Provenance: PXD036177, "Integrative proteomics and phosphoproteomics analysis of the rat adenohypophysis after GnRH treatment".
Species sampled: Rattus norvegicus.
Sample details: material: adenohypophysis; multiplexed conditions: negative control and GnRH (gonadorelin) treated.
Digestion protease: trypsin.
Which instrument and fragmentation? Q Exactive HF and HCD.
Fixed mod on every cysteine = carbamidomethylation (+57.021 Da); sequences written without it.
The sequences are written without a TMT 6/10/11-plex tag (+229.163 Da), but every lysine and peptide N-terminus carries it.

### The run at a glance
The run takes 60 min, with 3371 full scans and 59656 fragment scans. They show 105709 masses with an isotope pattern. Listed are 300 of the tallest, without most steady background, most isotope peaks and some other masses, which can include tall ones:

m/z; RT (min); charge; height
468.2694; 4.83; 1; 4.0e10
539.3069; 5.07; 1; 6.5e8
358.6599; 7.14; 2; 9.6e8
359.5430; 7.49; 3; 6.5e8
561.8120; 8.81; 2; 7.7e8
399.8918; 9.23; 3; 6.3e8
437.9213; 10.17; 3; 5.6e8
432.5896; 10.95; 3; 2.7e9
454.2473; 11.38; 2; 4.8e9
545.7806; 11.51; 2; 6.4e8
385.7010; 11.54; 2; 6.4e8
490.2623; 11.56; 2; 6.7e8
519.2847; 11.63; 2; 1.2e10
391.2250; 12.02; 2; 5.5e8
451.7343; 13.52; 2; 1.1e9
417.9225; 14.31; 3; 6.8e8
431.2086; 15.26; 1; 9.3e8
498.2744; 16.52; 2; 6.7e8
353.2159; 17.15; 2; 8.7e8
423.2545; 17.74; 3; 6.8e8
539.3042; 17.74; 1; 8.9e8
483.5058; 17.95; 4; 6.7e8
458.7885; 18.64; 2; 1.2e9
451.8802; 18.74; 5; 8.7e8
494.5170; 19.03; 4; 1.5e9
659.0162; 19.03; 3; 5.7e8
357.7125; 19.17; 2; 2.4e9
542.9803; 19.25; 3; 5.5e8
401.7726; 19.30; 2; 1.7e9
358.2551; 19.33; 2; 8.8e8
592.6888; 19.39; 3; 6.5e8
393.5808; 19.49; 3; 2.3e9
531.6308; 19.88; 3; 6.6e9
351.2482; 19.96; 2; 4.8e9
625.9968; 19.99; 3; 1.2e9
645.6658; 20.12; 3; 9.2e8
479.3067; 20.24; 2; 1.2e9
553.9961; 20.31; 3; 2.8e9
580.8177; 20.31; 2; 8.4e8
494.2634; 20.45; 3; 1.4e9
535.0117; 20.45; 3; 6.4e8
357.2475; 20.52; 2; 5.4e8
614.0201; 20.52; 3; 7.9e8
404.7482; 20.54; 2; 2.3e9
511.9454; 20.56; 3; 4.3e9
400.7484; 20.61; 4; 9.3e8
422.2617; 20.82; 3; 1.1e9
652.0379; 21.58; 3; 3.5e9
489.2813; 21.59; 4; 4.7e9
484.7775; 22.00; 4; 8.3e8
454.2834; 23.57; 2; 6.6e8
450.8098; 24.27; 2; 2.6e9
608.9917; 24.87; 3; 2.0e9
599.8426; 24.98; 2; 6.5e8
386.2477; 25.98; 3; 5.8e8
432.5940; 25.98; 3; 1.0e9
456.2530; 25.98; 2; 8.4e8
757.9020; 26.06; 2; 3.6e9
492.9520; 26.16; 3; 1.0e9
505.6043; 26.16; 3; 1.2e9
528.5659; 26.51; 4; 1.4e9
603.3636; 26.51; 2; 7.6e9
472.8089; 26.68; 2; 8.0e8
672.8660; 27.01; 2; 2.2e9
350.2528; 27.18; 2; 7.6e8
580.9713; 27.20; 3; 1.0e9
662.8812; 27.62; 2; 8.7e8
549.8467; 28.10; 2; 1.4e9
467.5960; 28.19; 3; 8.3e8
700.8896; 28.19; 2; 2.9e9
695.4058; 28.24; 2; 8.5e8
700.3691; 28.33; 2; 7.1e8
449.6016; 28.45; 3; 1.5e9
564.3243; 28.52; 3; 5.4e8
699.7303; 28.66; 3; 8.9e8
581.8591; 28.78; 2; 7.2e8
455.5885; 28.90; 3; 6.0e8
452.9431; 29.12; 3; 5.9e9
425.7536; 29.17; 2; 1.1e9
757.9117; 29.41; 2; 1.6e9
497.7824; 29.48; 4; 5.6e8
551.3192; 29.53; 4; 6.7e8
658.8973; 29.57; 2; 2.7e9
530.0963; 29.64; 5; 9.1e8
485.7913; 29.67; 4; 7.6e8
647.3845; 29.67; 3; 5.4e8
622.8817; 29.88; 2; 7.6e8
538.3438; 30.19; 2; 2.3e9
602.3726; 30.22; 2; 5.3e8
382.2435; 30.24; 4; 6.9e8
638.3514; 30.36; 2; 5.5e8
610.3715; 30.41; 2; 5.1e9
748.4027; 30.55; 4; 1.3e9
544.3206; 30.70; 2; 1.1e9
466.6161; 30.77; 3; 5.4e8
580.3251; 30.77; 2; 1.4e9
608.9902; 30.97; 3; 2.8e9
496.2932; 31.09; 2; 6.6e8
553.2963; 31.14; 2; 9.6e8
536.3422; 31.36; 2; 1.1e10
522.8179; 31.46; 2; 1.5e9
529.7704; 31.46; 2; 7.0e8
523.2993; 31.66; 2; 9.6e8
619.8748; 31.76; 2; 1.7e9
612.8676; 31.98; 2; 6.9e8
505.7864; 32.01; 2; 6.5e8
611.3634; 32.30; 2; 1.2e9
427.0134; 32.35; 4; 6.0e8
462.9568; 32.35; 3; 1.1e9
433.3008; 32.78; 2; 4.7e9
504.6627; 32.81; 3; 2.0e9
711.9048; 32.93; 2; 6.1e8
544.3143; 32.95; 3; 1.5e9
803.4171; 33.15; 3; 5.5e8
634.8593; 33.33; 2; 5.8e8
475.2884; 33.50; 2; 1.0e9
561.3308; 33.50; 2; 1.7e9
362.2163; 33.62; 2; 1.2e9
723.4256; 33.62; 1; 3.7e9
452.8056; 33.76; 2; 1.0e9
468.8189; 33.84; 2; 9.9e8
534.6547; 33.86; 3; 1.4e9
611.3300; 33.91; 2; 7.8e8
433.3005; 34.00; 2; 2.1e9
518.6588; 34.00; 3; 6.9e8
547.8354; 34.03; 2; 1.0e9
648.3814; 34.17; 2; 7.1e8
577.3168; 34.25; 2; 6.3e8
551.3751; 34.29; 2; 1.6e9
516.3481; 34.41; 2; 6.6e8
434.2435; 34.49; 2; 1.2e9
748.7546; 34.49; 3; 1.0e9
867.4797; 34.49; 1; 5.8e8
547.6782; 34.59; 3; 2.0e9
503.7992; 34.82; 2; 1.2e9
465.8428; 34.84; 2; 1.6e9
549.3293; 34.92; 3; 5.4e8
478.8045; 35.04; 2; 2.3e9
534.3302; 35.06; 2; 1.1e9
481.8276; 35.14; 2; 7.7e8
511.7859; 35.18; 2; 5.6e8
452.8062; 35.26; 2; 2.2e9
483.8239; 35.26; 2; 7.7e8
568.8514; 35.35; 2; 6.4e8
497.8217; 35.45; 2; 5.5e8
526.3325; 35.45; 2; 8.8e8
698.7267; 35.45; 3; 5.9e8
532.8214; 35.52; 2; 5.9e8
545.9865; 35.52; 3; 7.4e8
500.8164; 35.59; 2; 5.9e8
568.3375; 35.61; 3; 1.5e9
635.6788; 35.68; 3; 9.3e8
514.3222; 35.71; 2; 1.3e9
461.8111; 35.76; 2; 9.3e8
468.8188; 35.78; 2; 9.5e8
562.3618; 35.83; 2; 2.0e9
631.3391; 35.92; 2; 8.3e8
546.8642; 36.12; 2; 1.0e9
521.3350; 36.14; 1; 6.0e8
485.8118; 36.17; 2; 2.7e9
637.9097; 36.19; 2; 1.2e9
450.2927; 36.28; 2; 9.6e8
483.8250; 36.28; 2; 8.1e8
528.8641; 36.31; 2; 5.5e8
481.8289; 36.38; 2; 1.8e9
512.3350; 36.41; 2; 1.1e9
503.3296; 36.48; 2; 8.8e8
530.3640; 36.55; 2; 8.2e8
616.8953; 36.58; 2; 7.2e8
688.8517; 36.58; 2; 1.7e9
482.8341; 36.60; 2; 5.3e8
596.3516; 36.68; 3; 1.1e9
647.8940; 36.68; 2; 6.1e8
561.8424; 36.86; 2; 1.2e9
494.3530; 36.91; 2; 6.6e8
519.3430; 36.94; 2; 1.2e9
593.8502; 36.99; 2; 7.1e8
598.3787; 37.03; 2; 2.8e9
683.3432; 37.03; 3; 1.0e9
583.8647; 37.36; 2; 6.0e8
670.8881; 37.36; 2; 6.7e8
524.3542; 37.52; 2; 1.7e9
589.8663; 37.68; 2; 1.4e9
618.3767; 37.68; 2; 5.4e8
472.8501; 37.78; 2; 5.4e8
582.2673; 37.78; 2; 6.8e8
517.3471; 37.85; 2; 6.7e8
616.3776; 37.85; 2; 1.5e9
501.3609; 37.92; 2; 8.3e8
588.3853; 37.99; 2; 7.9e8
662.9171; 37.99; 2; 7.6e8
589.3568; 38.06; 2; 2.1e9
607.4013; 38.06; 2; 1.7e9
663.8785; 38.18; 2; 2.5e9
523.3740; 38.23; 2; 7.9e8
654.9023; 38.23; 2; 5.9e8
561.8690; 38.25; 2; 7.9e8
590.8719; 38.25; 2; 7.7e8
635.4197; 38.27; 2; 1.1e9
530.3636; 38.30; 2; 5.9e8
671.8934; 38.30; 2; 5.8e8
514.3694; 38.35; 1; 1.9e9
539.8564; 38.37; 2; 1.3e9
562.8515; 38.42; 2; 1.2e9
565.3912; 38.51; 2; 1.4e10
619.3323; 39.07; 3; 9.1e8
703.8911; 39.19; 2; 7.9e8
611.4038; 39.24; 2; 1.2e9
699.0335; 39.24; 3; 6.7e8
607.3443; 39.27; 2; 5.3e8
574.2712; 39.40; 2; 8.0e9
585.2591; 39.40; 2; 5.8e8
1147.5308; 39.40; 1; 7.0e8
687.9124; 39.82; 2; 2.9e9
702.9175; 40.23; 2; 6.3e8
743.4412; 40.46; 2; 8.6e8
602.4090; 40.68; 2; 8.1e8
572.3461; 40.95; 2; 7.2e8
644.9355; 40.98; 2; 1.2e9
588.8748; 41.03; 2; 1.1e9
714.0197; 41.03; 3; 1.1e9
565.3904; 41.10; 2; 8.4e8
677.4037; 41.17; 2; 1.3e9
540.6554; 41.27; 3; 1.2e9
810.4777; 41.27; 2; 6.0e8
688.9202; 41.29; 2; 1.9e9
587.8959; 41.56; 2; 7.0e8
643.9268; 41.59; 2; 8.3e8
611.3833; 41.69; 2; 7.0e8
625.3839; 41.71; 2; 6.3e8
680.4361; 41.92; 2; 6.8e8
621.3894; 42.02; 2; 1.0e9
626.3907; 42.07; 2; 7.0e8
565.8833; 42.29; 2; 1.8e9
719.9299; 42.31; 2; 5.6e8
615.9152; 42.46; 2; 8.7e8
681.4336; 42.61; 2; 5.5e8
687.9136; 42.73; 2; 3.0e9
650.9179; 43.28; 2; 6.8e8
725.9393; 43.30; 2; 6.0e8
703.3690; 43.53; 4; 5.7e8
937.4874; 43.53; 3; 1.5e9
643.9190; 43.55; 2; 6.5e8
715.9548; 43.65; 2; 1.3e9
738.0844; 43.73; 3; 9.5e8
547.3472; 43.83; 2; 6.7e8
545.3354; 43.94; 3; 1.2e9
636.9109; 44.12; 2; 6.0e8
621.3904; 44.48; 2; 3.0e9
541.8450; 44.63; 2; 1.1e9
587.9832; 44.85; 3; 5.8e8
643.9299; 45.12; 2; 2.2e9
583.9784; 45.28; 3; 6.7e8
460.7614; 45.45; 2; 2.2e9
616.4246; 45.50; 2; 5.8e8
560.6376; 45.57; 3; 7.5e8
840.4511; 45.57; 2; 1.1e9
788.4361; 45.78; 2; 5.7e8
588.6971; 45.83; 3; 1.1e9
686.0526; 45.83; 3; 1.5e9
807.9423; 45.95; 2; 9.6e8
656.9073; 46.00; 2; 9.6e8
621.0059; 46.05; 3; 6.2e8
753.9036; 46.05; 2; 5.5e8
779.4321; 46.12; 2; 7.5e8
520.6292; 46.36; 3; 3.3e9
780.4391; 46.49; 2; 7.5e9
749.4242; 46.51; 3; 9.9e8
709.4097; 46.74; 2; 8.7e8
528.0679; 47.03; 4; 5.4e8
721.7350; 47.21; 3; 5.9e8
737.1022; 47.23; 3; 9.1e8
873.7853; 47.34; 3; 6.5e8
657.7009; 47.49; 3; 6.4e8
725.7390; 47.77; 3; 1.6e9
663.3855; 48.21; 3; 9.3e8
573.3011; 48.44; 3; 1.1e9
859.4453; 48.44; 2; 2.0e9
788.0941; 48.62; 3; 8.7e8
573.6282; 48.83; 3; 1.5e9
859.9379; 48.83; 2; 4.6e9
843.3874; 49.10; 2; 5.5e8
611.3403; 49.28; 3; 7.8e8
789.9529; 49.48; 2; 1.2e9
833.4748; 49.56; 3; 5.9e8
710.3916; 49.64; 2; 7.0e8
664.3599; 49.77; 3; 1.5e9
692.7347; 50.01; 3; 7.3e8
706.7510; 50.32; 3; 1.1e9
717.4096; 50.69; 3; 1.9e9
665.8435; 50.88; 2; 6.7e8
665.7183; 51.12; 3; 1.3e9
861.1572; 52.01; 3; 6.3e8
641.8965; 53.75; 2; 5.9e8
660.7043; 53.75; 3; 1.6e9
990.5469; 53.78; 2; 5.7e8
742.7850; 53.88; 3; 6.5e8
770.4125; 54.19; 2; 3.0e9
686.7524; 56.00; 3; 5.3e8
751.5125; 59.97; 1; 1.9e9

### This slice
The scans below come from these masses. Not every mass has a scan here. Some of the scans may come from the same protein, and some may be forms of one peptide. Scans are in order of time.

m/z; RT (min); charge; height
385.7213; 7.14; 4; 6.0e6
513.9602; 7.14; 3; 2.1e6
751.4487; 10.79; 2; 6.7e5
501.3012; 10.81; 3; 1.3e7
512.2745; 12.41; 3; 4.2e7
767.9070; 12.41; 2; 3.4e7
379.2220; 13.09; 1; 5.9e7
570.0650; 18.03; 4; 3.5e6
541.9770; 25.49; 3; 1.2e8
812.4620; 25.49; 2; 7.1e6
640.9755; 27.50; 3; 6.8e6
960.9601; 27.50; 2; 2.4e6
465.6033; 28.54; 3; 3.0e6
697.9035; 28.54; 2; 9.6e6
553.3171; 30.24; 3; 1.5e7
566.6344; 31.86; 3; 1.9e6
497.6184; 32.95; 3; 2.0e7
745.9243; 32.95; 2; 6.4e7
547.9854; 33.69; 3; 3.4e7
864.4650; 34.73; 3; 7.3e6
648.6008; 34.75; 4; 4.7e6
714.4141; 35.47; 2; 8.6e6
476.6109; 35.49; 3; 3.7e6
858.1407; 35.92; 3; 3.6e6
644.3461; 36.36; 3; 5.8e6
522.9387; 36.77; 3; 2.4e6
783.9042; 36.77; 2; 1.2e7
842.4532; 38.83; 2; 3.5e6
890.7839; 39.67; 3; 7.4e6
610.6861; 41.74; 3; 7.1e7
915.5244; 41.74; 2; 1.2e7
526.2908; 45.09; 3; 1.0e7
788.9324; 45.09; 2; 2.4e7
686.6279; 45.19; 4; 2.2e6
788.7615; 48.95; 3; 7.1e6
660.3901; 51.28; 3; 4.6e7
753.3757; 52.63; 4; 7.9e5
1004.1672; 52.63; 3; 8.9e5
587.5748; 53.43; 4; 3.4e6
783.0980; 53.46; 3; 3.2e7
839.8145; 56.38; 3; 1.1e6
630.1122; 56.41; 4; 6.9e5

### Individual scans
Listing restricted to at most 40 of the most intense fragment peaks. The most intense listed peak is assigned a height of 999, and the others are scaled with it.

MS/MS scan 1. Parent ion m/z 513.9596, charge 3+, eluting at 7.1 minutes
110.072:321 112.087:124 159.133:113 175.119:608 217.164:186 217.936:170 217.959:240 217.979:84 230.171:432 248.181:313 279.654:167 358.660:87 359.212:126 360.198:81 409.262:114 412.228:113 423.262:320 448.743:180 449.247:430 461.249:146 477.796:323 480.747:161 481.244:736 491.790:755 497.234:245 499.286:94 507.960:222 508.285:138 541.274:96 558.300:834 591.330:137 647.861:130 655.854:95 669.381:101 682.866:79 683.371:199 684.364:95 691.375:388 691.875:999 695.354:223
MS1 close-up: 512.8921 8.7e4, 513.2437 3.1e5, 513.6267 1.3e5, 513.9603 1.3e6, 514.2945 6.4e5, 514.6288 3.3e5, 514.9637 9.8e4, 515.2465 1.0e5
Match: EKEHPTGGAR
Posterior probability: 0.99
Peak assignments:
ion	m/z
y1+	175.119
y4+	360.198
y5+	461.249
y6+	558.300
y6++	279.654
y7+	695.354
y9++	591.330
b1+	359.212
b3++	423.262
b4++	491.790
b8++	647.861
b9++	683.371
y6-NH3+	541.274
precursor-H2O+++	507.960
precursor-NH3+++	508.285
H immonium	110.072
R-NH3 immonium	112.087
cleaved tag	230.171

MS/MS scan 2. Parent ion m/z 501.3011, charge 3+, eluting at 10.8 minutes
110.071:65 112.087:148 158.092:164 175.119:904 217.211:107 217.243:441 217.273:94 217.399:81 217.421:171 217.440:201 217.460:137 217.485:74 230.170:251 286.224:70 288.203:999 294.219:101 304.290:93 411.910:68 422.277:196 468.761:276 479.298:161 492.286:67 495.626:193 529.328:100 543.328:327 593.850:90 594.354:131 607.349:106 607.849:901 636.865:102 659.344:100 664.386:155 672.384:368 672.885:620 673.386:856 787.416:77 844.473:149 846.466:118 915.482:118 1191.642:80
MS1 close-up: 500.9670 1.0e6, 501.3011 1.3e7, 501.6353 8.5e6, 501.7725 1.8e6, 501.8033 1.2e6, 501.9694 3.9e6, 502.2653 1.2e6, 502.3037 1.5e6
Match: KQQNQELR
Posterior probability: 0.99
Peak assignments:
ion	m/z
y1+	175.119
y2+	288.203
y5+	659.344
b1++	294.219
b3++	422.277
b4++	479.298
b5++	543.328
b6++	607.849
b7++	664.386
y1-NH3+	158.092
precursor-NH3+++	495.626
R-NH3 immonium	112.087
cleaved tag	230.170

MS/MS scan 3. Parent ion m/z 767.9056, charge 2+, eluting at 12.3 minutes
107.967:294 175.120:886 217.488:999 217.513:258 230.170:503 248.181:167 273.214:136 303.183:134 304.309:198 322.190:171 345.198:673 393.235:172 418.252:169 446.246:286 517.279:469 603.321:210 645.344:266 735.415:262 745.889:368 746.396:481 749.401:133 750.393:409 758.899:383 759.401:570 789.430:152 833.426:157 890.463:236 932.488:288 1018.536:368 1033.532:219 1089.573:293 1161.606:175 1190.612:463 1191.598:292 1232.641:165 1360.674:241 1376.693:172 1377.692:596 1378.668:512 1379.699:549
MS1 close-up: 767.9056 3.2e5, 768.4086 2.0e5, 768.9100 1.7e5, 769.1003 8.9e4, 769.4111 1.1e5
Match: DTAQTSVTQAQR
Posterior probability: 0.99
Peak assignments:
ion	m/z
y1+	175.120
y2+	303.183
y5+	603.321
y7+	789.430
y8+	890.463
y9+	1018.536
y10+	1089.573
y11+	1190.612
b1+	345.198
b2+	446.246
b3+	517.279
b4+	645.344
b5+	746.396
b6+	833.426
b7+	932.488
b8+	1033.532
b9+	1161.606
b10+	1232.641
b11+	1360.674
a2+	418.252
precursor-H2O++	758.899
precursor-NH3++	759.401
cleaved tag	230.170

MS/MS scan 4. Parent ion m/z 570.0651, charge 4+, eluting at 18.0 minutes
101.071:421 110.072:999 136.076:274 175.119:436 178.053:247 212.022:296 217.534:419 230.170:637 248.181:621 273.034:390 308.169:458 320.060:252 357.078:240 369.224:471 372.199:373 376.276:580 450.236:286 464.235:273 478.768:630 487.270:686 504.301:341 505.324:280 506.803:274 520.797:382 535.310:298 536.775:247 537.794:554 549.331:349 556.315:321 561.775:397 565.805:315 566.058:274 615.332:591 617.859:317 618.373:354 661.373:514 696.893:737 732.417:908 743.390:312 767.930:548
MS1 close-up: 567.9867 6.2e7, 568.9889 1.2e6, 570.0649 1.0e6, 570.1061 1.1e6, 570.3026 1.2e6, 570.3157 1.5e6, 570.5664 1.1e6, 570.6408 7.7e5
Match: AGEQQAAASHELKEPPR
Posterior probability: 0.99
Peak assignments:
ion	m/z
y1+	175.119
y3+	369.224
y7++	549.331
y8++	617.859
y9++	661.373
y10++	696.893
y11++	732.417
y12++	767.930
b3+	487.270
b4+	615.332
b5+	743.390
precursor-NH3++++	565.805
Q immonium	101.071
H immonium	110.072
cleaved tag	230.170
precursor-NH3++++ isotope	566.058

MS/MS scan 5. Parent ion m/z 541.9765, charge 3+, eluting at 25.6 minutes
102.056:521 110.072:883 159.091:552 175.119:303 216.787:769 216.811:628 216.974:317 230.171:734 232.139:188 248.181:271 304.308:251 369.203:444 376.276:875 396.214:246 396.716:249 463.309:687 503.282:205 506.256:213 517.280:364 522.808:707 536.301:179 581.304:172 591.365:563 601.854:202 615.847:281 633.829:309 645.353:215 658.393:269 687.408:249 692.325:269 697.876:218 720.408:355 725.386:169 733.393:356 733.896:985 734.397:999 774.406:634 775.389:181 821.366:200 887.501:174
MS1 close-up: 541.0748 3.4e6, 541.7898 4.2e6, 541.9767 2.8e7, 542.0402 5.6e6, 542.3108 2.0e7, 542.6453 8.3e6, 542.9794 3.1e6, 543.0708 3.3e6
Match: FREEIEQSK
Posterior probability: 0.99
Peak assignments:
ion	m/z
y1+	376.276
y2+	463.309
y3+	591.365
y4+	720.408
b4++	396.214
b6++	517.280
b7++	581.304
b3-NH3+	645.353
b4-NH3+	774.406
precursor-NH3+++	536.301
E immonium	102.056
cleaved tag	230.171
b4++ isotope	396.716

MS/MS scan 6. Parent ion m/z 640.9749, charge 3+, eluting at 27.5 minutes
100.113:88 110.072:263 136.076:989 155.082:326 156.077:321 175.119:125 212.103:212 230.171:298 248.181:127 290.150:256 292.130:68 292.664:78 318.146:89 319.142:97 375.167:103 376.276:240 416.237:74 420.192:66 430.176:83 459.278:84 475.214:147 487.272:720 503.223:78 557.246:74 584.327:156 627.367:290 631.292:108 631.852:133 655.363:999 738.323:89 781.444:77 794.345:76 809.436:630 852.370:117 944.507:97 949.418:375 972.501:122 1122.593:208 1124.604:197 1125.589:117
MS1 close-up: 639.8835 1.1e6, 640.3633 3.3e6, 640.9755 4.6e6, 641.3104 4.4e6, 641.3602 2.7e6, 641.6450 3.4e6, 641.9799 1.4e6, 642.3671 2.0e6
Match: EGAPAPGYPNYQQYH
Posterior probability: 0.99
Peak assignments:
ion	m/z
y1+	156.077
y2+	319.142
y5+	738.323
y6+	852.370
y7+	949.418
y7++	475.214
b2+	416.237
b3+	487.272
b4+	584.327
b5+	655.363
b7+	809.436
b8+	972.501
y3-NH3+	430.176
y4-H2O+	557.246
a3+	459.278
a5+	627.367
a7+	781.444
a8+	944.507
internal-PG	155.082
internal-PN	212.103
internal-YQ	292.130
internal-PGY	318.146
internal-YPN	375.167
internal-YQQ	420.192
internal-PNYQ	503.223
internal-PNYQQY	794.345
H immonium	110.072
Y immonium	136.076
cleaved tag	230.171

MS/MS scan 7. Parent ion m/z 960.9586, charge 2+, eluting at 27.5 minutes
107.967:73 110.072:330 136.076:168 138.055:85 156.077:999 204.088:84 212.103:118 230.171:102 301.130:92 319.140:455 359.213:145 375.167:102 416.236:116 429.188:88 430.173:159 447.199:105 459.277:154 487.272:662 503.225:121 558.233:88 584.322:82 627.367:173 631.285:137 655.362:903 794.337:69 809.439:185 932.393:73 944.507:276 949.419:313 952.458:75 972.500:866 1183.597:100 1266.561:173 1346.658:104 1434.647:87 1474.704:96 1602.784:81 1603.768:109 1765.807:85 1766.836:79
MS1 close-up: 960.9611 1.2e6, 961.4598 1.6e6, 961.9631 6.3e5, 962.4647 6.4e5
The same neutral mass as scan 6, in a different charge state and at about the same time. Recurring here: that scan's b3+, b4+, b5+, b7+, b8+, y1+, y2+ and y7+.
Match: EGAPAPGYPNYQQYH
Posterior probability: 0.99
Peak assignments:
ion	m/z
y1+	156.077
y2+	319.140
y3+	447.199
y7+	949.419
y10+	1266.561
y12+	1434.647
b1+	359.213
b2+	416.236
b3+	487.272
b4+	584.322
b5+	655.362
b7+	809.439
b8+	972.500
b10+	1183.597
b11+	1346.658
b13+	1602.784
y2-H2O+	301.130
y3-H2O+	429.188
y3-NH3+	430.173
y4-NH3+	558.233
y7-NH3+	932.393
a3+	459.277
a5+	627.367
a8+	944.507
internal-PN	212.103
internal-YPN	375.167
internal-PNYQ	503.225
internal-PNYQQ	631.285
H immonium	110.072
Y immonium	136.076
cleaved tag	230.171

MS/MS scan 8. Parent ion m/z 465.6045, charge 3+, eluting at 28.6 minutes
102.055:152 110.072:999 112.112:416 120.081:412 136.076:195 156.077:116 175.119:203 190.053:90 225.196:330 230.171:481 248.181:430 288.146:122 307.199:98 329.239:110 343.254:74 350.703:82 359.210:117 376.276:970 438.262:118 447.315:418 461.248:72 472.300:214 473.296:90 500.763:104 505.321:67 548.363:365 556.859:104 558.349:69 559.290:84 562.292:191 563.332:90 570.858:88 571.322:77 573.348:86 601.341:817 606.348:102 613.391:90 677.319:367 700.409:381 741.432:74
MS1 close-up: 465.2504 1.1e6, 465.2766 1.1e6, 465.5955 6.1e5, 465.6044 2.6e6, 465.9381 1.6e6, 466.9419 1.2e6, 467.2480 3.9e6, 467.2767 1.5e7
Match: ELEVM[+15.9949]TAK
Posterior probability: 0.99
Peak assignments:
ion	m/z
y1+	376.276
y2+	447.315
y3+	548.363
b1+	359.210
b2+	472.300
b3+	601.341
b4+	700.409
a3+	573.348
E immonium	102.055
cleaved tag	230.171

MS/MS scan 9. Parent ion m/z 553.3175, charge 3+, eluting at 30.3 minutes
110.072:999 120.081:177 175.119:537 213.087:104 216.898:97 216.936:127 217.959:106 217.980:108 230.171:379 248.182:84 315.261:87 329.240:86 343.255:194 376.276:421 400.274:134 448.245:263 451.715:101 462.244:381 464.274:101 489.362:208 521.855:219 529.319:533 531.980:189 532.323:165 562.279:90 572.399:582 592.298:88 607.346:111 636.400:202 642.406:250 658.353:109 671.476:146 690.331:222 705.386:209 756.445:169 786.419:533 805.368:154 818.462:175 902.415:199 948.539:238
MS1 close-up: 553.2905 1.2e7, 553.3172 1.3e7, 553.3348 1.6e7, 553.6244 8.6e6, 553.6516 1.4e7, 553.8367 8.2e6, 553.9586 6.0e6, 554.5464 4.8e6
Match: LPSGSDHVM[+15.9949]LK
Posterior probability: 0.99
Peak assignments:
ion	m/z
y1+	376.276
y2+	489.362
y3+	636.400
y10++	658.353
b1+	343.255
b6+	786.419
b7++	462.244
y3-CH4SO+	572.399
a1+	315.261
H immonium	110.072
cleaved tag	230.171

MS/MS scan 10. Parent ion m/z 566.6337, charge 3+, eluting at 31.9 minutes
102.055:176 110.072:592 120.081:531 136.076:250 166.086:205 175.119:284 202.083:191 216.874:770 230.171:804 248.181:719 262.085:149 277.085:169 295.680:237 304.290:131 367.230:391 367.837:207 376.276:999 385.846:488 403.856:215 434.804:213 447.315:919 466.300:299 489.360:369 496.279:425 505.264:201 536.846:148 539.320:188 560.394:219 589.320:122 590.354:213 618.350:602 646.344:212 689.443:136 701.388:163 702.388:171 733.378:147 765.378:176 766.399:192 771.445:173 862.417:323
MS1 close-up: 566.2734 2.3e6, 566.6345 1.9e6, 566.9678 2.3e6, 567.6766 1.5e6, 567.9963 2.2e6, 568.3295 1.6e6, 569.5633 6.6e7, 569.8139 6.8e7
Match: VMEGSEM[+15.9949]ELAK
Posterior probability: 0.99
Peak assignments:
ion	m/z
y1+	376.276
y2+	447.315
y3+	560.394
y4+	689.443
b3+	589.320
b4+	646.344
b5+	733.378
b6+	862.417
a4+	618.350
E immonium	102.055
cleaved tag	230.171

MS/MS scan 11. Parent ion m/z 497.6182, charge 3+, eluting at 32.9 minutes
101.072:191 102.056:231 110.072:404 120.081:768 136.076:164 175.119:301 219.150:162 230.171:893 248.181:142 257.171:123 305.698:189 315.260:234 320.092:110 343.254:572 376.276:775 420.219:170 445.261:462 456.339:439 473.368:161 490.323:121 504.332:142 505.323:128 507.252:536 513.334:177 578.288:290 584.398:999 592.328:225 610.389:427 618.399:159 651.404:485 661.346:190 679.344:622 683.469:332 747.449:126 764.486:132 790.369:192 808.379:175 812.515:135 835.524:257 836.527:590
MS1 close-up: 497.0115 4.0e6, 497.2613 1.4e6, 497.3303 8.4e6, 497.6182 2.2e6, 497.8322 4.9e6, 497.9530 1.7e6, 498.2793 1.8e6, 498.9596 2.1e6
Match: LLQVETASSSAR
Posterior probability: 0.99
Peak assignments:
ion	m/z
y1+	175.119
y4+	420.219
y5+	507.252
y6+	578.288
y7+	679.344
y8+	808.379
b1+	343.254
b2+	456.339
b3+	584.398
b4+	683.469
b5+	812.515
y8-H2O+	790.369
a1+	315.260
Q immonium	101.072
E immonium	102.056
cleaved tag	230.171

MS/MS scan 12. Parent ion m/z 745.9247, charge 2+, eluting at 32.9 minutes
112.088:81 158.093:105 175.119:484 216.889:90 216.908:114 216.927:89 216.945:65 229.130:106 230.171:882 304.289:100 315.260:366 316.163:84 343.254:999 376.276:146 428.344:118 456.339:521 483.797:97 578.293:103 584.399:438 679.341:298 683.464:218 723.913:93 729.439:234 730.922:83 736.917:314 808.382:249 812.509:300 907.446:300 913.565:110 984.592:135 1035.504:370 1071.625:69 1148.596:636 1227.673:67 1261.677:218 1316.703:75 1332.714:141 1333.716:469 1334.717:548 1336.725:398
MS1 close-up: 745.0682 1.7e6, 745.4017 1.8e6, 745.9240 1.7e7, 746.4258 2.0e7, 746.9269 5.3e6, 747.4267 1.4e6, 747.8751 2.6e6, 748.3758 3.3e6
The same neutral mass as scan 11, in a different charge state and at about the same time. Recurring here: scan 11's b2+, b3+, b4+, b5+, y1+, y6+, y7+ and y8+.
Match: LLQVETASSSAR
Posterior probability: 0.99
Peak assignments:
ion	m/z
y1+	175.119
y6+	578.293
y7+	679.341
y8+	808.382
y9+	907.446
y10+	1035.504
y11+	1148.596
b1+	343.254
b2+	456.339
b3+	584.399
b4+	683.464
b5+	812.509
b6+	913.565
b7+	984.592
b8+	1071.625
y1-NH3+	158.093
y2-NH3+	229.130
y3-NH3+	316.163
b10-H2O+	1227.673
a1+	315.260
a2+	428.344
precursor-H2O++	736.917
R-NH3 immonium	112.088
cleaved tag	230.171

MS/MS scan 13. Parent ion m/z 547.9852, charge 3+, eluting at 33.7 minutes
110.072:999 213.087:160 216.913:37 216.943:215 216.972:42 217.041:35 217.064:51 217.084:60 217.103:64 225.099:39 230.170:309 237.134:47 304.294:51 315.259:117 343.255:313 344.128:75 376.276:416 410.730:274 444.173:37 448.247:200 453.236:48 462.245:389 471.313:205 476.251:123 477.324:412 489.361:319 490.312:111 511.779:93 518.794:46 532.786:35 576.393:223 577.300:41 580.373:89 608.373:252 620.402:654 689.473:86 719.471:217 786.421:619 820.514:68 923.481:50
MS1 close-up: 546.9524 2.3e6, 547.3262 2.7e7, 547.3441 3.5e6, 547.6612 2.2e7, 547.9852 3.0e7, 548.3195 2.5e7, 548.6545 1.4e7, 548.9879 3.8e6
Compared with scan 9, this peptide measures about 16.00 Da lighter. The peaks in common include that scan's b1+, b6+, b7++, y1+ and y2+. Shifted by that mass: scan 9's y3+ to 620.402.
Match: LPSGSDHVMLK
Posterior probability: 0.99
Peak assignments:
ion	m/z
y1+	376.276
y2+	489.361
y3+	620.402
y4+	719.471
b1+	343.255
b6+	786.421
b7+	923.481
b7++	462.245
b8++	511.779
b9++	577.300
b7-H2O++	453.236
a1+	315.259
internal-HV	237.134
internal-PSGSD	444.173
H immonium	110.072
cleaved tag	230.170

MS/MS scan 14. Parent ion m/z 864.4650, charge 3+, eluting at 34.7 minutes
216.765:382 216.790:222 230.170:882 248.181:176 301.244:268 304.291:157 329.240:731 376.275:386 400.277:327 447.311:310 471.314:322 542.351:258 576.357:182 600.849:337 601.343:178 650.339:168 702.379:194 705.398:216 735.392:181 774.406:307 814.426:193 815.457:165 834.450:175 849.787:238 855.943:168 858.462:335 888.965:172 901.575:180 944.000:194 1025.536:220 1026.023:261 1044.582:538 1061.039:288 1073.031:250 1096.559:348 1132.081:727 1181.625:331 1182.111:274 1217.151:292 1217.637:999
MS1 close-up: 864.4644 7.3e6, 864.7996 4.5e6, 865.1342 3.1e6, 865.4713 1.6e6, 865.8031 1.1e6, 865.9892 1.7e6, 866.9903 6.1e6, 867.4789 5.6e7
Match: VAAACLTSSTAERPLEEEAK
Posterior probability: 0.99
Peak assignments:
ion	m/z
y1+	376.275
y2+	447.311
y3+	576.357
y4+	705.398
y5+	834.450
y7+	1044.582
y8++	600.849
y14++	888.965
y16++	1025.536
y17++	1061.039
y18++	1096.559
y19++	1132.081
b1+	329.240
b2+	400.277
b3+	471.314
b4+	542.351
b5+	702.379
b6+	815.457
b13++	774.406
b16++	944.000
b18++	1073.031
b14-NH3++	814.426
a1+	301.244
precursor-H2O+++	858.462
cleaved tag	230.170

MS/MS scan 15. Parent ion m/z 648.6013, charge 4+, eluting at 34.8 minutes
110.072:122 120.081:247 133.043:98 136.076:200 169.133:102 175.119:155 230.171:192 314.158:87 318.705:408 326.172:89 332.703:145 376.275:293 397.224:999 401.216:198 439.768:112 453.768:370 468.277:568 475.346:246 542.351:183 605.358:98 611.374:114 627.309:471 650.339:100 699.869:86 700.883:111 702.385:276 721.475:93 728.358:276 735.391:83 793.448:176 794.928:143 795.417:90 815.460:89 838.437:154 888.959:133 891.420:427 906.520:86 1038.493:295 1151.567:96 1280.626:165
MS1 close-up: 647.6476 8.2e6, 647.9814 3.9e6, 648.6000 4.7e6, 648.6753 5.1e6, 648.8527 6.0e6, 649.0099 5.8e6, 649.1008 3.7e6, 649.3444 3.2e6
The same neutral mass as scan 14, at another charge and at about the same time. Shared peaks include that scan's b4+, b5+, b6+, y1+ and y14++.
Match: VAAACLTSSTAERPLEEEAK
Posterior probability: 0.90
Peak assignments:
ion	m/z
y1+	376.275
y10++	700.883
y12++	794.928
y13++	838.437
y14++	888.959
b4+	542.351
b5+	702.385
b6+	815.460
C(cam) immonium	133.043
cleaved tag	230.171
Looks chimeric with: THPVEIFYTPEPER, 3+, precursor 648.68. Ions: y1+ 175.119, y3+ 401.216, b2+ 468.277, y5+ 627.309, y6+ 728.358, y7+ 891.420, b6+ 906.520, y8+ 1038.493, y9+ 1151.567

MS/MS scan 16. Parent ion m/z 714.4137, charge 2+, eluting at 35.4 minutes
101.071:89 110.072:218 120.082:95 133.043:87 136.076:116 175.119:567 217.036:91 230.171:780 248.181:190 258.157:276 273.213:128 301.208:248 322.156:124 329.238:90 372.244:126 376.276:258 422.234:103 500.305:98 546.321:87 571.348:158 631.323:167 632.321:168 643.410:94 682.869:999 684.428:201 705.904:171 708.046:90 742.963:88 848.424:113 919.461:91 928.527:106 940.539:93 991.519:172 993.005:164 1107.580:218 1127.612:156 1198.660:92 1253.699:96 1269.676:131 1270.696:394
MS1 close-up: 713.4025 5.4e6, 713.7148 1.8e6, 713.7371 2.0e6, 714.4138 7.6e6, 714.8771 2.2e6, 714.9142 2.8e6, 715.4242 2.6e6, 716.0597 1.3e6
Match: AAQAIQQLAER
Posterior probability: 0.99
Peak assignments:
ion	m/z
y1+	175.119
y8+	928.527
y10+	1127.612
b1+	301.208
b2+	372.244
b3+	500.305
b4+	571.348
b5+	684.428
b7+	940.539
b10+	1253.699
a1+	273.213
precursor-NH3++	705.904
Q immonium	101.071
cleaved tag	230.171

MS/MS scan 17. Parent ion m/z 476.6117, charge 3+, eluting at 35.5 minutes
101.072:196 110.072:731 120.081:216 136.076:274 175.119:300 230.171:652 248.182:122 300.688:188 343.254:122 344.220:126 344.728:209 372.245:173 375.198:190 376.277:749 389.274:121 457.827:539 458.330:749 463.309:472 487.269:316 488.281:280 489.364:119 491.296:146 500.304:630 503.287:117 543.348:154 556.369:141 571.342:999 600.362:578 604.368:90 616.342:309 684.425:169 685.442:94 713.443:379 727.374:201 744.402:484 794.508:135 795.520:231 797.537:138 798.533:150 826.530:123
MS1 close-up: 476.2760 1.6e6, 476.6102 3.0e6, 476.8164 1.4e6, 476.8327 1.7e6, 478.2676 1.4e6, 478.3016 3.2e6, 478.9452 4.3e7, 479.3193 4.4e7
Same neutral mass as scan 16, in a different charge state and at about the same time. Shared peaks include scan 16's b2+, b3+, b4+, b5+ and y1+.
Match: AAQAIQQLAER
Posterior probability: 0.99
Peak assignments:
ion	m/z
y1+	175.119
y3+	375.198
y4+	488.281
y5+	616.342
y6+	744.402
b2+	372.245
b3+	500.304
b4+	571.342
b5+	684.425
y6-NH3+	727.374
a4+	543.348
Q immonium	101.072
cleaved tag	230.171

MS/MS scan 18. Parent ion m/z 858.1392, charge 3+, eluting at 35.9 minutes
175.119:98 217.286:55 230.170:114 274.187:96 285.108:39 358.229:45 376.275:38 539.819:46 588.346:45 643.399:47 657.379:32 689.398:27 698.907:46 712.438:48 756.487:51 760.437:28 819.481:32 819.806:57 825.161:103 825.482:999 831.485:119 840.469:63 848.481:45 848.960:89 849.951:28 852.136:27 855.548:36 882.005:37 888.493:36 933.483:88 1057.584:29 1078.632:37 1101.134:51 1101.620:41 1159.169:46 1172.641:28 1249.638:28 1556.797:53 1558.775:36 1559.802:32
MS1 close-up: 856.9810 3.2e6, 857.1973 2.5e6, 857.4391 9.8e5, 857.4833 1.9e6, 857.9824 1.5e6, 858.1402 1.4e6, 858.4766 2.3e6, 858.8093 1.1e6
Match: AAFSKDES[+79.9663]KEPIVEVR
Posterior probability: 0.70
Lower-ranked matches: another sequence or form (confidence 0.30)
Peak assignments:
ion	m/z
y1+	175.119
y2+	274.187
y6+	712.438
b6+	1078.632
b6++	539.819
y10-H3PO4++	698.907
b10-H3PO4++	882.005
b14-H3PO4++	1101.134
precursor-H3PO4+++	825.482
precursor-H2O+++	852.136
cleaved tag	230.170

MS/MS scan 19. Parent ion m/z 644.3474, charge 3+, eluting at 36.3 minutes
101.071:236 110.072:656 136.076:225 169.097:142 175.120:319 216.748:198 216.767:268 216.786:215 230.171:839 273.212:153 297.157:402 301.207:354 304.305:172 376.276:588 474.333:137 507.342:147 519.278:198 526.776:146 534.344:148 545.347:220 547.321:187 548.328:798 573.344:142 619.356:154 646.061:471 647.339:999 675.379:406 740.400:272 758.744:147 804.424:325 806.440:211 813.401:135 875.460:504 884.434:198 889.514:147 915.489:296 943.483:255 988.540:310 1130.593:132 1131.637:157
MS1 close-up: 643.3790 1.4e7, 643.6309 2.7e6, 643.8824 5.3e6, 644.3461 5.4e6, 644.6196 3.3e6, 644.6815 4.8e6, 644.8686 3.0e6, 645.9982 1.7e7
Match: ASMQPAQIAEGAGITTR
Posterior probability: 0.99
Peak assignments:
ion	m/z
y1+	175.120
y5+	547.321
y7+	675.379
y8+	804.424
y9+	875.460
y10+	988.540
b1+	301.207
b3+	519.278
b4+	647.339
b7+	943.483
a1+	273.212
a7+	915.489
internal-QPA	297.157
Q immonium	101.071
cleaved tag	230.171

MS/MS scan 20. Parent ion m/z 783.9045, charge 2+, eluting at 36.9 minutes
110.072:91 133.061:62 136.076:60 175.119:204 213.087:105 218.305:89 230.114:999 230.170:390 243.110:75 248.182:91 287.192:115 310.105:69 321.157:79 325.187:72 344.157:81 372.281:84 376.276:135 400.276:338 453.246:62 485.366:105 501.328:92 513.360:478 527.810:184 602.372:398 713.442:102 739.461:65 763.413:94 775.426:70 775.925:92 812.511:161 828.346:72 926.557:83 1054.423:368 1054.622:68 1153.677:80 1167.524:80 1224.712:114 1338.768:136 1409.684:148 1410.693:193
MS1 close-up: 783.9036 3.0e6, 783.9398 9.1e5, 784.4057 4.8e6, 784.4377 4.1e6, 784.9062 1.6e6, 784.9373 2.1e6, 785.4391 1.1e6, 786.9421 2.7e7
Match: GLIPECCAVYR
Posterior probability: 0.99
Peak assignments:
ion	m/z
y1+	175.119
y6+	828.346
y9+	1167.524
b1+	287.192
b2+	400.276
b3+	513.360
b5+	739.461
y2-NH3+	321.157
a2+	372.281
a3+	485.366
Y immonium	136.076
cleaved tag	230.170

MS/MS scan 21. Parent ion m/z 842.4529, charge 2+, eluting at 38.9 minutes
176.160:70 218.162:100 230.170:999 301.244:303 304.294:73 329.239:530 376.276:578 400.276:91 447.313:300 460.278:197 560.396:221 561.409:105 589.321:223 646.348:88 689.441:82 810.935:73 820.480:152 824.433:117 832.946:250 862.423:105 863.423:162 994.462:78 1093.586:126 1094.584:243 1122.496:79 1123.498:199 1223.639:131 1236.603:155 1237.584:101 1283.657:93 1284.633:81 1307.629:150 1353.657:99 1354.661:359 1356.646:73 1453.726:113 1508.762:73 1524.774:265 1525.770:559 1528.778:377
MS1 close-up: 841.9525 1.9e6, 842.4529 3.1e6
Match: VMEGSEMELAK isolated at M+2
Posterior probability: 0.99
Peak assignments:
ion	m/z
y1+	376.276
y2+	447.313
y3+	560.396
y4+	689.441
y5+	820.480
y8+	1093.586
y10+	1353.657
b1+	329.239
b2+	460.278
b3+	589.321
b4+	646.348
b6+	862.423
b8+	1122.496
a1+	301.244
precursor-NH3++	832.946
cleaved tag	230.170
b6+ isotope	863.423
y8+ isotope	1094.584
b8+ isotope	1123.498
y10+ isotope	1354.661

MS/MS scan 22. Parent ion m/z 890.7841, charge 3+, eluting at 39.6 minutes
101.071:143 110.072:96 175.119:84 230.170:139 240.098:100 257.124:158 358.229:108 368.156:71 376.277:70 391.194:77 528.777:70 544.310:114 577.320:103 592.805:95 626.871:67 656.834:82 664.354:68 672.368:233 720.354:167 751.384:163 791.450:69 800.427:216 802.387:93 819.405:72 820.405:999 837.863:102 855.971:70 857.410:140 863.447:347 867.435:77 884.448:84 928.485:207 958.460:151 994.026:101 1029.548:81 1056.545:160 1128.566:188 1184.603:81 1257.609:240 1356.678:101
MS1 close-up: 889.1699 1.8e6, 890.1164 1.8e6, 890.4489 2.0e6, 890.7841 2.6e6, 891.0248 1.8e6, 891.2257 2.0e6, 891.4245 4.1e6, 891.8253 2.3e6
Match: QWQQQQQQVEGLTHSLESER isolated at M+2
Posterior probability: 0.99
Peak assignments:
ion	m/z
y1+	175.119
y3+	391.194
y6+	720.354
y7+	857.410
y8+	958.460
y10+	1128.566
y11+	1257.609
y12+	1356.678
b1+	358.229
b2+	544.310
b3+	672.368
b4+	800.427
b5+	928.485
b6+	1056.545
b7+	1184.603
precursor-NH3+++	884.448
internal-QQ	257.124
Q immonium	101.071
H immonium	110.072
cleaved tag	230.170

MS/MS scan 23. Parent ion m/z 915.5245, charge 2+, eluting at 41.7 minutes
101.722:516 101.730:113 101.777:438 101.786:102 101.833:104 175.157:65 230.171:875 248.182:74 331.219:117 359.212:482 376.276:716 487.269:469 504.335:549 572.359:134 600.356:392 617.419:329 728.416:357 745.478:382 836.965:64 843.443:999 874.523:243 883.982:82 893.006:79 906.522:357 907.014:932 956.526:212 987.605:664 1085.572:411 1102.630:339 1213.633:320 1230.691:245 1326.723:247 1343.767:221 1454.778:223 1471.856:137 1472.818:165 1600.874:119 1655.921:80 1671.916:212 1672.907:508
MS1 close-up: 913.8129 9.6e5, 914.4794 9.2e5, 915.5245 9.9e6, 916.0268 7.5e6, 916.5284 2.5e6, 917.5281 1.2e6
Match: EQLQDLEQLQK
Posterior probability: 0.99
Peak assignments:
ion	m/z
y1+	376.276
y2+	504.335
y3+	617.419
y4+	745.478
y5+	874.523
y6+	987.605
y7+	1102.630
y8+	1230.691
y9+	1343.767
b1+	359.212
b2+	487.269
b3+	600.356
b4+	728.416
b5+	843.443
b6+	956.526
b7+	1085.572
b8+	1213.633
b9+	1326.723
b10+	1454.778
a1+	331.219
a3+	572.359
precursor-H2O++	906.522
precursor-NH3++	907.014
cleaved tag	230.171

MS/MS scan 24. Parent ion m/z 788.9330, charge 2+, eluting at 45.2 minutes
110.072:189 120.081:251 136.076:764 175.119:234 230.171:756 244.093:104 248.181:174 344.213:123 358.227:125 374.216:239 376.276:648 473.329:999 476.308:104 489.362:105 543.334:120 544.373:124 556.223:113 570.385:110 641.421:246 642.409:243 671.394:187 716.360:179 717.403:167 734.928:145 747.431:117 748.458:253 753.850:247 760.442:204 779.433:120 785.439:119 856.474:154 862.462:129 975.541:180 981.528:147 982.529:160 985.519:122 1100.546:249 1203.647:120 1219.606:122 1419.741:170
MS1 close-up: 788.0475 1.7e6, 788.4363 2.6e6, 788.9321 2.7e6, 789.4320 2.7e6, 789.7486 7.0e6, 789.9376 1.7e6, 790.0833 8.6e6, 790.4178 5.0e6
Match: QFLEVELDQAR
Posterior probability: 0.90
Peak assignments:
ion	m/z
y1+	175.119
y3+	374.216
b1+	358.227
b4+	747.431
b6+	975.541
b8+	1203.647
F immonium	120.081
cleaved tag	230.171

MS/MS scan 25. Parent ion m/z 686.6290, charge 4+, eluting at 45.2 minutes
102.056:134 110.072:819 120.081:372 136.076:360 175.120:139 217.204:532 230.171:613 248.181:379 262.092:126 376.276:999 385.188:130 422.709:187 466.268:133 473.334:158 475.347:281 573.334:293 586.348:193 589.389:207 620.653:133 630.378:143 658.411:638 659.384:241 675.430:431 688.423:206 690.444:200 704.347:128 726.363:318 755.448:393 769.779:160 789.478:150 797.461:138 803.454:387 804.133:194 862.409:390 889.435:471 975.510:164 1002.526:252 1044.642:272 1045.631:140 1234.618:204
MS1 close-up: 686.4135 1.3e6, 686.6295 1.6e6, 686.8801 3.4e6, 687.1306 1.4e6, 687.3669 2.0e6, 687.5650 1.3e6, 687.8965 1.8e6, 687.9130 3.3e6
Match: GDGGSTTGLSATPPASLPGSLTNVK
Posterior probability: 0.90
Peak assignments:
ion	m/z
y1+	376.276
y2+	475.347
y3+	589.389
y4+	690.444
y8+	1044.642
y13++	755.448
b6+	704.347
b8+	862.409
b9+	975.510
b12+	1234.618
y14-NH3++	797.461
internal-PPASL	466.268
cleaved tag	230.171

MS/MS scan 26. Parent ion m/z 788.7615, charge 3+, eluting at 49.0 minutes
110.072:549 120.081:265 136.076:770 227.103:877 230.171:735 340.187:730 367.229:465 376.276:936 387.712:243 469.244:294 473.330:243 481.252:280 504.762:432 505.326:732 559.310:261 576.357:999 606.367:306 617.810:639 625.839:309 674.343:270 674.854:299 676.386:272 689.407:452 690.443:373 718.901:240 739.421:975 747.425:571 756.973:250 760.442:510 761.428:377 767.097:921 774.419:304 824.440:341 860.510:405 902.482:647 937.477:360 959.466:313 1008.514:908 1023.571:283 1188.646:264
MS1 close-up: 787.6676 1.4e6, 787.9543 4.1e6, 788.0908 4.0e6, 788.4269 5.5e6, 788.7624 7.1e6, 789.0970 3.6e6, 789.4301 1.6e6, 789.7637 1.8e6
Match: VEFAALQEALTHAM[+15.9949]TEK isolated at M+1
Posterior probability: 0.99
Peak assignments:
ion	m/z
y1+	376.276
y2+	505.326
y3+	606.367
y5+	824.440
y6++	481.252
b4+	676.386
b5+	747.425
b6+	860.510
b9+	1188.646
y4-CH4SO+	689.407
y5-CH4SO+	760.442
precursor-CH4SO+++	767.097
H immonium	110.072
F immonium	120.081
cleaved tag	230.171

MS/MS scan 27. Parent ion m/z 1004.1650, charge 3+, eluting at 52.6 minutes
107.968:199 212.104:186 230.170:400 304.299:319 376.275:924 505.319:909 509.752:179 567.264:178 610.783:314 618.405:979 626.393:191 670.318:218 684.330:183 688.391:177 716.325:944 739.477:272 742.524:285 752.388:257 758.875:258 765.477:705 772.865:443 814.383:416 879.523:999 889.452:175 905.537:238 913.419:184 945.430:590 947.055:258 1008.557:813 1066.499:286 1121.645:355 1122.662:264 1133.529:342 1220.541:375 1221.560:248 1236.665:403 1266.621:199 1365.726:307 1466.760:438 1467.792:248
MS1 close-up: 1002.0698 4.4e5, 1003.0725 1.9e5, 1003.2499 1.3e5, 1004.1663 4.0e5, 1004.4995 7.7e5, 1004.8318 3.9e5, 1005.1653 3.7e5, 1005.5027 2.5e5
Match: FM[+15.9949]LDHEDSPNLTEDLENFLEK
Posterior probability: 0.99
Peak assignments:
ion	m/z
y1+	376.275
y2+	505.319
y3+	618.405
y4+	765.477
y5+	879.523
y6+	1008.557
y7+	1121.645
y8+	1236.665
y9+	1365.726
y10+	1466.760
b4+	752.388
b5+	889.452
b6++	509.752
b7+	1133.529
b7++	567.264
b8+	1220.541
b8++	610.783
b10++	716.325
b11++	772.865
b14++	945.430
b16++	1066.499
b4-CH4SO+	688.391
b12-H2O++	814.383
internal-PN	212.104
cleaved tag	230.170

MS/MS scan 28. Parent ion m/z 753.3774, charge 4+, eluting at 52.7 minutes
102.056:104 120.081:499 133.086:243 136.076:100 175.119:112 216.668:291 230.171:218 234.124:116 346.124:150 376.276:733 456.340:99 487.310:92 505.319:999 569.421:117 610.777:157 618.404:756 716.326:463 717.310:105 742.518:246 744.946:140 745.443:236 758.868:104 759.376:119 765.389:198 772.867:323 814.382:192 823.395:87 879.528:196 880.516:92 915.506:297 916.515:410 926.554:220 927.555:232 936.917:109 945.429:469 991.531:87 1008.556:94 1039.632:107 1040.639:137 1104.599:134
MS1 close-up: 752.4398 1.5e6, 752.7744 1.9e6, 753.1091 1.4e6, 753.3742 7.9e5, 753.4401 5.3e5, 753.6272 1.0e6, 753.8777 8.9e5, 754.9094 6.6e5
The same neutral mass as scan 27, at another charge and at about the same time. Shared peaks include scan 27's b8++, b10++, b11++, b14++, y1+, y2+, y3+ and y6+.
Match: FM[+15.9949]LDHEDSPNLTEDLENFLEK
Posterior probability: 0.99
Peak assignments:
ion	m/z
y1+	376.276
y2+	505.319
y3+	618.404
y6+	1008.556
b8++	610.777
b10++	716.326
b11++	772.867
b12++	823.395
b14++	945.429
y2-H2O+	487.310
y6-NH3+	991.531
b12-H2O++	814.382
b14-NH3++	936.917
internal-TED	346.124
E immonium	102.056
F immonium	120.081
cleaved tag	230.171

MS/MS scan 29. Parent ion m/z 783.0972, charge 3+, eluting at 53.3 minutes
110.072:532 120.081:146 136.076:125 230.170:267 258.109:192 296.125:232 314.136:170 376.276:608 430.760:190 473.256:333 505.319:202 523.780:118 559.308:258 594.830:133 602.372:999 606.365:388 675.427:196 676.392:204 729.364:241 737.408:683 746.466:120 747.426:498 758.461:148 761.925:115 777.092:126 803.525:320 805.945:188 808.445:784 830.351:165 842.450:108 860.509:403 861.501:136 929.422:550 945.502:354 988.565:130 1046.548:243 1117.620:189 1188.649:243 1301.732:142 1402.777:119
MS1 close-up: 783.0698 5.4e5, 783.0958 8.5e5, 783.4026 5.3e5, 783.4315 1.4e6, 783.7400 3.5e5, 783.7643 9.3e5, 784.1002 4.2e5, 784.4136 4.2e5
Match: VEFAALQEALTHAMTEK
Posterior probability: 0.99
Peak assignments:
ion	m/z
y1+	376.276
y2+	505.319
y3+	606.365
y4+	737.408
y5+	808.445
y6+	945.502
y6++	473.256
y7+	1046.548
y7++	523.780
b4+	676.392
b5+	747.426
b6+	860.509
b7+	988.565
b8+	1117.620
b9+	1188.649
b10+	1301.732
b11+	1402.777
b13++	805.945
precursor-H2O+++	777.092
internal-QE	258.109
H immonium	110.072
F immonium	120.081
cleaved tag	230.170
Looks chimeric with: DPDTAIDDAQVELDAQALFQAGELK, 4+, precursor 783.66. Ions: y4+ 675.427, b5+ 729.364, y5+ 746.466, b6+ 842.450

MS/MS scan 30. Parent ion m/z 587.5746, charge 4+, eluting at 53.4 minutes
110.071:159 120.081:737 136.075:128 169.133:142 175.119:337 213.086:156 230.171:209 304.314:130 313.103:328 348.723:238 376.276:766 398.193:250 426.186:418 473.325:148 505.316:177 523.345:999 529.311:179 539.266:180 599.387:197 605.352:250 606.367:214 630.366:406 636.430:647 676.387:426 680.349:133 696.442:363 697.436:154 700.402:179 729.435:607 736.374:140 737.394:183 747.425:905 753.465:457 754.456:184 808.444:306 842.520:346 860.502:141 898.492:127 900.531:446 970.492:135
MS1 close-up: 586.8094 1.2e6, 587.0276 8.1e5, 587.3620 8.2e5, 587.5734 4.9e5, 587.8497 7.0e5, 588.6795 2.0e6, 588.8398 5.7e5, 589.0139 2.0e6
The same neutral mass as scan 29, in a different charge state and at about the same time. The peaks in common include that scan's b4+, b5+, b6+, y1+, y2+, y3+, y4+ and y5+.
Match: VEFAALQEALTHAMTEK
Posterior probability: 0.99
Peak assignments:
ion	m/z
y1+	376.276
y2+	505.316
y3+	606.367
y4+	737.394
y5+	808.444
y10++	680.349
b3+	605.352
b4+	676.387
b5+	747.425
b6+	860.502
H immonium	110.071
F immonium	120.081
cleaved tag	230.171

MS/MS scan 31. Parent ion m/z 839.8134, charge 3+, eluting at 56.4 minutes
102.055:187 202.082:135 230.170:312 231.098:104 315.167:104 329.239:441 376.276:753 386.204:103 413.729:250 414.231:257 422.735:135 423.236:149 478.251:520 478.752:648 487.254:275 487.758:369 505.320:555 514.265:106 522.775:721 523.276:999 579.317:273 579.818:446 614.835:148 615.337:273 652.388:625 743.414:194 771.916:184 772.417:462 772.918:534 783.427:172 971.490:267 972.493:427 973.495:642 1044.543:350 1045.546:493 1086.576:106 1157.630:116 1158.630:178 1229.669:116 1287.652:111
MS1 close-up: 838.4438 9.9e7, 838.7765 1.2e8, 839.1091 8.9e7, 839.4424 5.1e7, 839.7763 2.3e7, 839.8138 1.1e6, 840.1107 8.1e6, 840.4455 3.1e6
Match: QLASLVADLQSSVSNLSQAK
Posterior probability: 0.60
Lower-ranked matches: PPLPEGEVPPPRPPPPEEK (confidence 0.10); another sequence or form (confidence 0.30)
Another sequence also explains some of the peaks.
Peak assignments for the first candidate:
ion	m/z
y1+	376.276
cleaved tag	230.170
Looks chimeric with: VPSTETEALASNLMGMFEK, 3+, precursor 838.44. Ions: y2+ 505.320, y3+ 652.388, b5+ 743.414, y4+ 783.427, y6+ 971.490, b8+ 1044.543, b9+ 1157.630

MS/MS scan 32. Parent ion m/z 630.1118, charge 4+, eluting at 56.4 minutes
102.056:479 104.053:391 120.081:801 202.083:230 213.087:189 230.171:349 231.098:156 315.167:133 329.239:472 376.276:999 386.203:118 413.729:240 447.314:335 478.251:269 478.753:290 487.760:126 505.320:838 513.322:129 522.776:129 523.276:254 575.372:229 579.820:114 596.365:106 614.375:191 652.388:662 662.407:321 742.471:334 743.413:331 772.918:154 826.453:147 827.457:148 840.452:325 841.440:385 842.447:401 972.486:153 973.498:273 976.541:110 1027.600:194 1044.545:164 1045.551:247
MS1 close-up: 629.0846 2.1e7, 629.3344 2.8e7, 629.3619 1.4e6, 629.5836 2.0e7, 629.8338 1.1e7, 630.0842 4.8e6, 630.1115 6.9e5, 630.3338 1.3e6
Match: QLASLVADLQSSVSNLSQAK
Posterior probability: 0.90
Peak assignments:
ion	m/z
y1+	376.276
y2+	447.314
y3+	575.372
y4+	662.407
b5+	742.471
b8+	1027.600
internal-SNL	315.167
cleaved tag	230.171
Looks chimeric with: VPSTETEALASNLMGMFEK, 4+, precursor 629.08. Ions: y2+ 505.320, b3+ 513.322, b4+ 614.375, y3+ 652.388, b5+ 743.413, y5+ 840.452, b8+ 1044.545

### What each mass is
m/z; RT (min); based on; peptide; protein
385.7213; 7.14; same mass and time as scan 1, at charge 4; EKEHPTGGAR; Numa1
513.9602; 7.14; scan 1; EKEHPTGGAR; Numa1
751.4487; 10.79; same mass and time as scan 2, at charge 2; KQQNQELR; Numa1
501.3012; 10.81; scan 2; KQQNQELR; Numa1
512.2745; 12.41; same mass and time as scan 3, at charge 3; DTAQTSVTQAQR; Numa1
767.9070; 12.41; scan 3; DTAQTSVTQAQR; Numa1
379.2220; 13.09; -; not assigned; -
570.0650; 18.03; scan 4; AGEQQAAASHELKEPPR; Numa1
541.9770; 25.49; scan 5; FREEIEQSK; Numa1
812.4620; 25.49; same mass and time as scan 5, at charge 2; FREEIEQSK; Numa1
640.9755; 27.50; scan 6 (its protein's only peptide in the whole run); EGAPAPGYPNYQQYH; Timm17b (rests on one peptide)
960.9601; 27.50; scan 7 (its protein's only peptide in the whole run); EGAPAPGYPNYQQYH; Timm17b (rests on one peptide)
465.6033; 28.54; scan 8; ELEVM[+15.9949]TAK; Numa1
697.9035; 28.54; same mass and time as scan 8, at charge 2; ELEVM[+15.9949]TAK; Numa1
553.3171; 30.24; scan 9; LPSGSDHVM[+15.9949]LK; Ncam1
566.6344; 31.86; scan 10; VMEGSEM[+15.9949]ELAK; Numa1
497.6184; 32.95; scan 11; LLQVETASSSAR; Numa1
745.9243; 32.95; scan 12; LLQVETASSSAR; Numa1
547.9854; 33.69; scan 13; LPSGSDHVMLK; Ncam1
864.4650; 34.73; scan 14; VAAACLTSSTAERPLEEEAK; Glyctk
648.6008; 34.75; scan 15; VAAACLTSSTAERPLEEEAK; Glyctk
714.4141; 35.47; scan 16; AAQAIQQLAER; Glyctk
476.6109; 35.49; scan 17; AAQAIQQLAER; Glyctk
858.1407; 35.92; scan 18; AAFSKDES[+79.9663]KEPIVEVR (uncertain); Ncam1, if the peptide is right
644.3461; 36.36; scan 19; ASMQPAQIAEGAGITTR; Numa1
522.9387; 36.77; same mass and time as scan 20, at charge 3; GLIPECCAVYR; Braf
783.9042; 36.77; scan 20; GLIPECCAVYR; Braf
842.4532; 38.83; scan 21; VMEGSEMELAK isolated at M+2; Numa1
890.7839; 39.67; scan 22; QWQQQQQQVEGLTHSLESER isolated at M+2; Numa1
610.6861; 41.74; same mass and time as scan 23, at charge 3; EQLQDLEQLQK; Numa1
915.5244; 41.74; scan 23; EQLQDLEQLQK; Numa1
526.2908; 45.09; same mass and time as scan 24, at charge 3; QFLEVELDQAR; Numa1
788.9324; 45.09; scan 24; QFLEVELDQAR; Numa1
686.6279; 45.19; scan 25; GDGGSTTGLSATPPASLPGSLTNVK; Braf
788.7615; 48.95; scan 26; VEFAALQEALTHAM[+15.9949]TEK isolated at M+1; Numa1
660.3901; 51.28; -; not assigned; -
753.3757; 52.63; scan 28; FM[+15.9949]LDHEDSPNLTEDLENFLEK; Numa1
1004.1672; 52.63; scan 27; FM[+15.9949]LDHEDSPNLTEDLENFLEK; Numa1
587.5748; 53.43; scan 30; VEFAALQEALTHAMTEK; Numa1
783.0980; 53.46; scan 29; VEFAALQEALTHAMTEK; Numa1
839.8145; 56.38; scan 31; QLASLVADLQSSVSNLSQAK (uncertain); Numa1, if the peptide is right
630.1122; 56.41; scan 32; QLASLVADLQSSVSNLSQAK; Numa1

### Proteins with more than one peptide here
- Scans 1, 2, 3, 4, 5, 8, 10, 11, 12, 19, 21, 22, 23, 24, 26, 27, 28, 29, 30 and 32: 15 peptides of Nuclear mitotic apparatus protein 1 (Numa1, F1LW91). These scans cover residues 87-97, 133-153, 461-480, 626-637, 915-931, 1030-1046, 1081-1090, 1129-1148, 1265-1276, 1375-1383, 1457-1467, 1498-1505, 1619-1637 and 1962-1978 of its 2106 residues. Scan 31 may belong here too.
- Scans 14, 15, 16 and 17: 2 peptides of Glycerate kinase (Glyctk, Q0VGK3). These scans cover residues 154-164 and 354-373 of its 523 residues.
- Scans 20 and 25: 2 peptides of non-specific serine/threonine protein kinase (Braf, A0A8I6AFV6). These scans cover residues 205-215 and 417-441 of its 804 residues.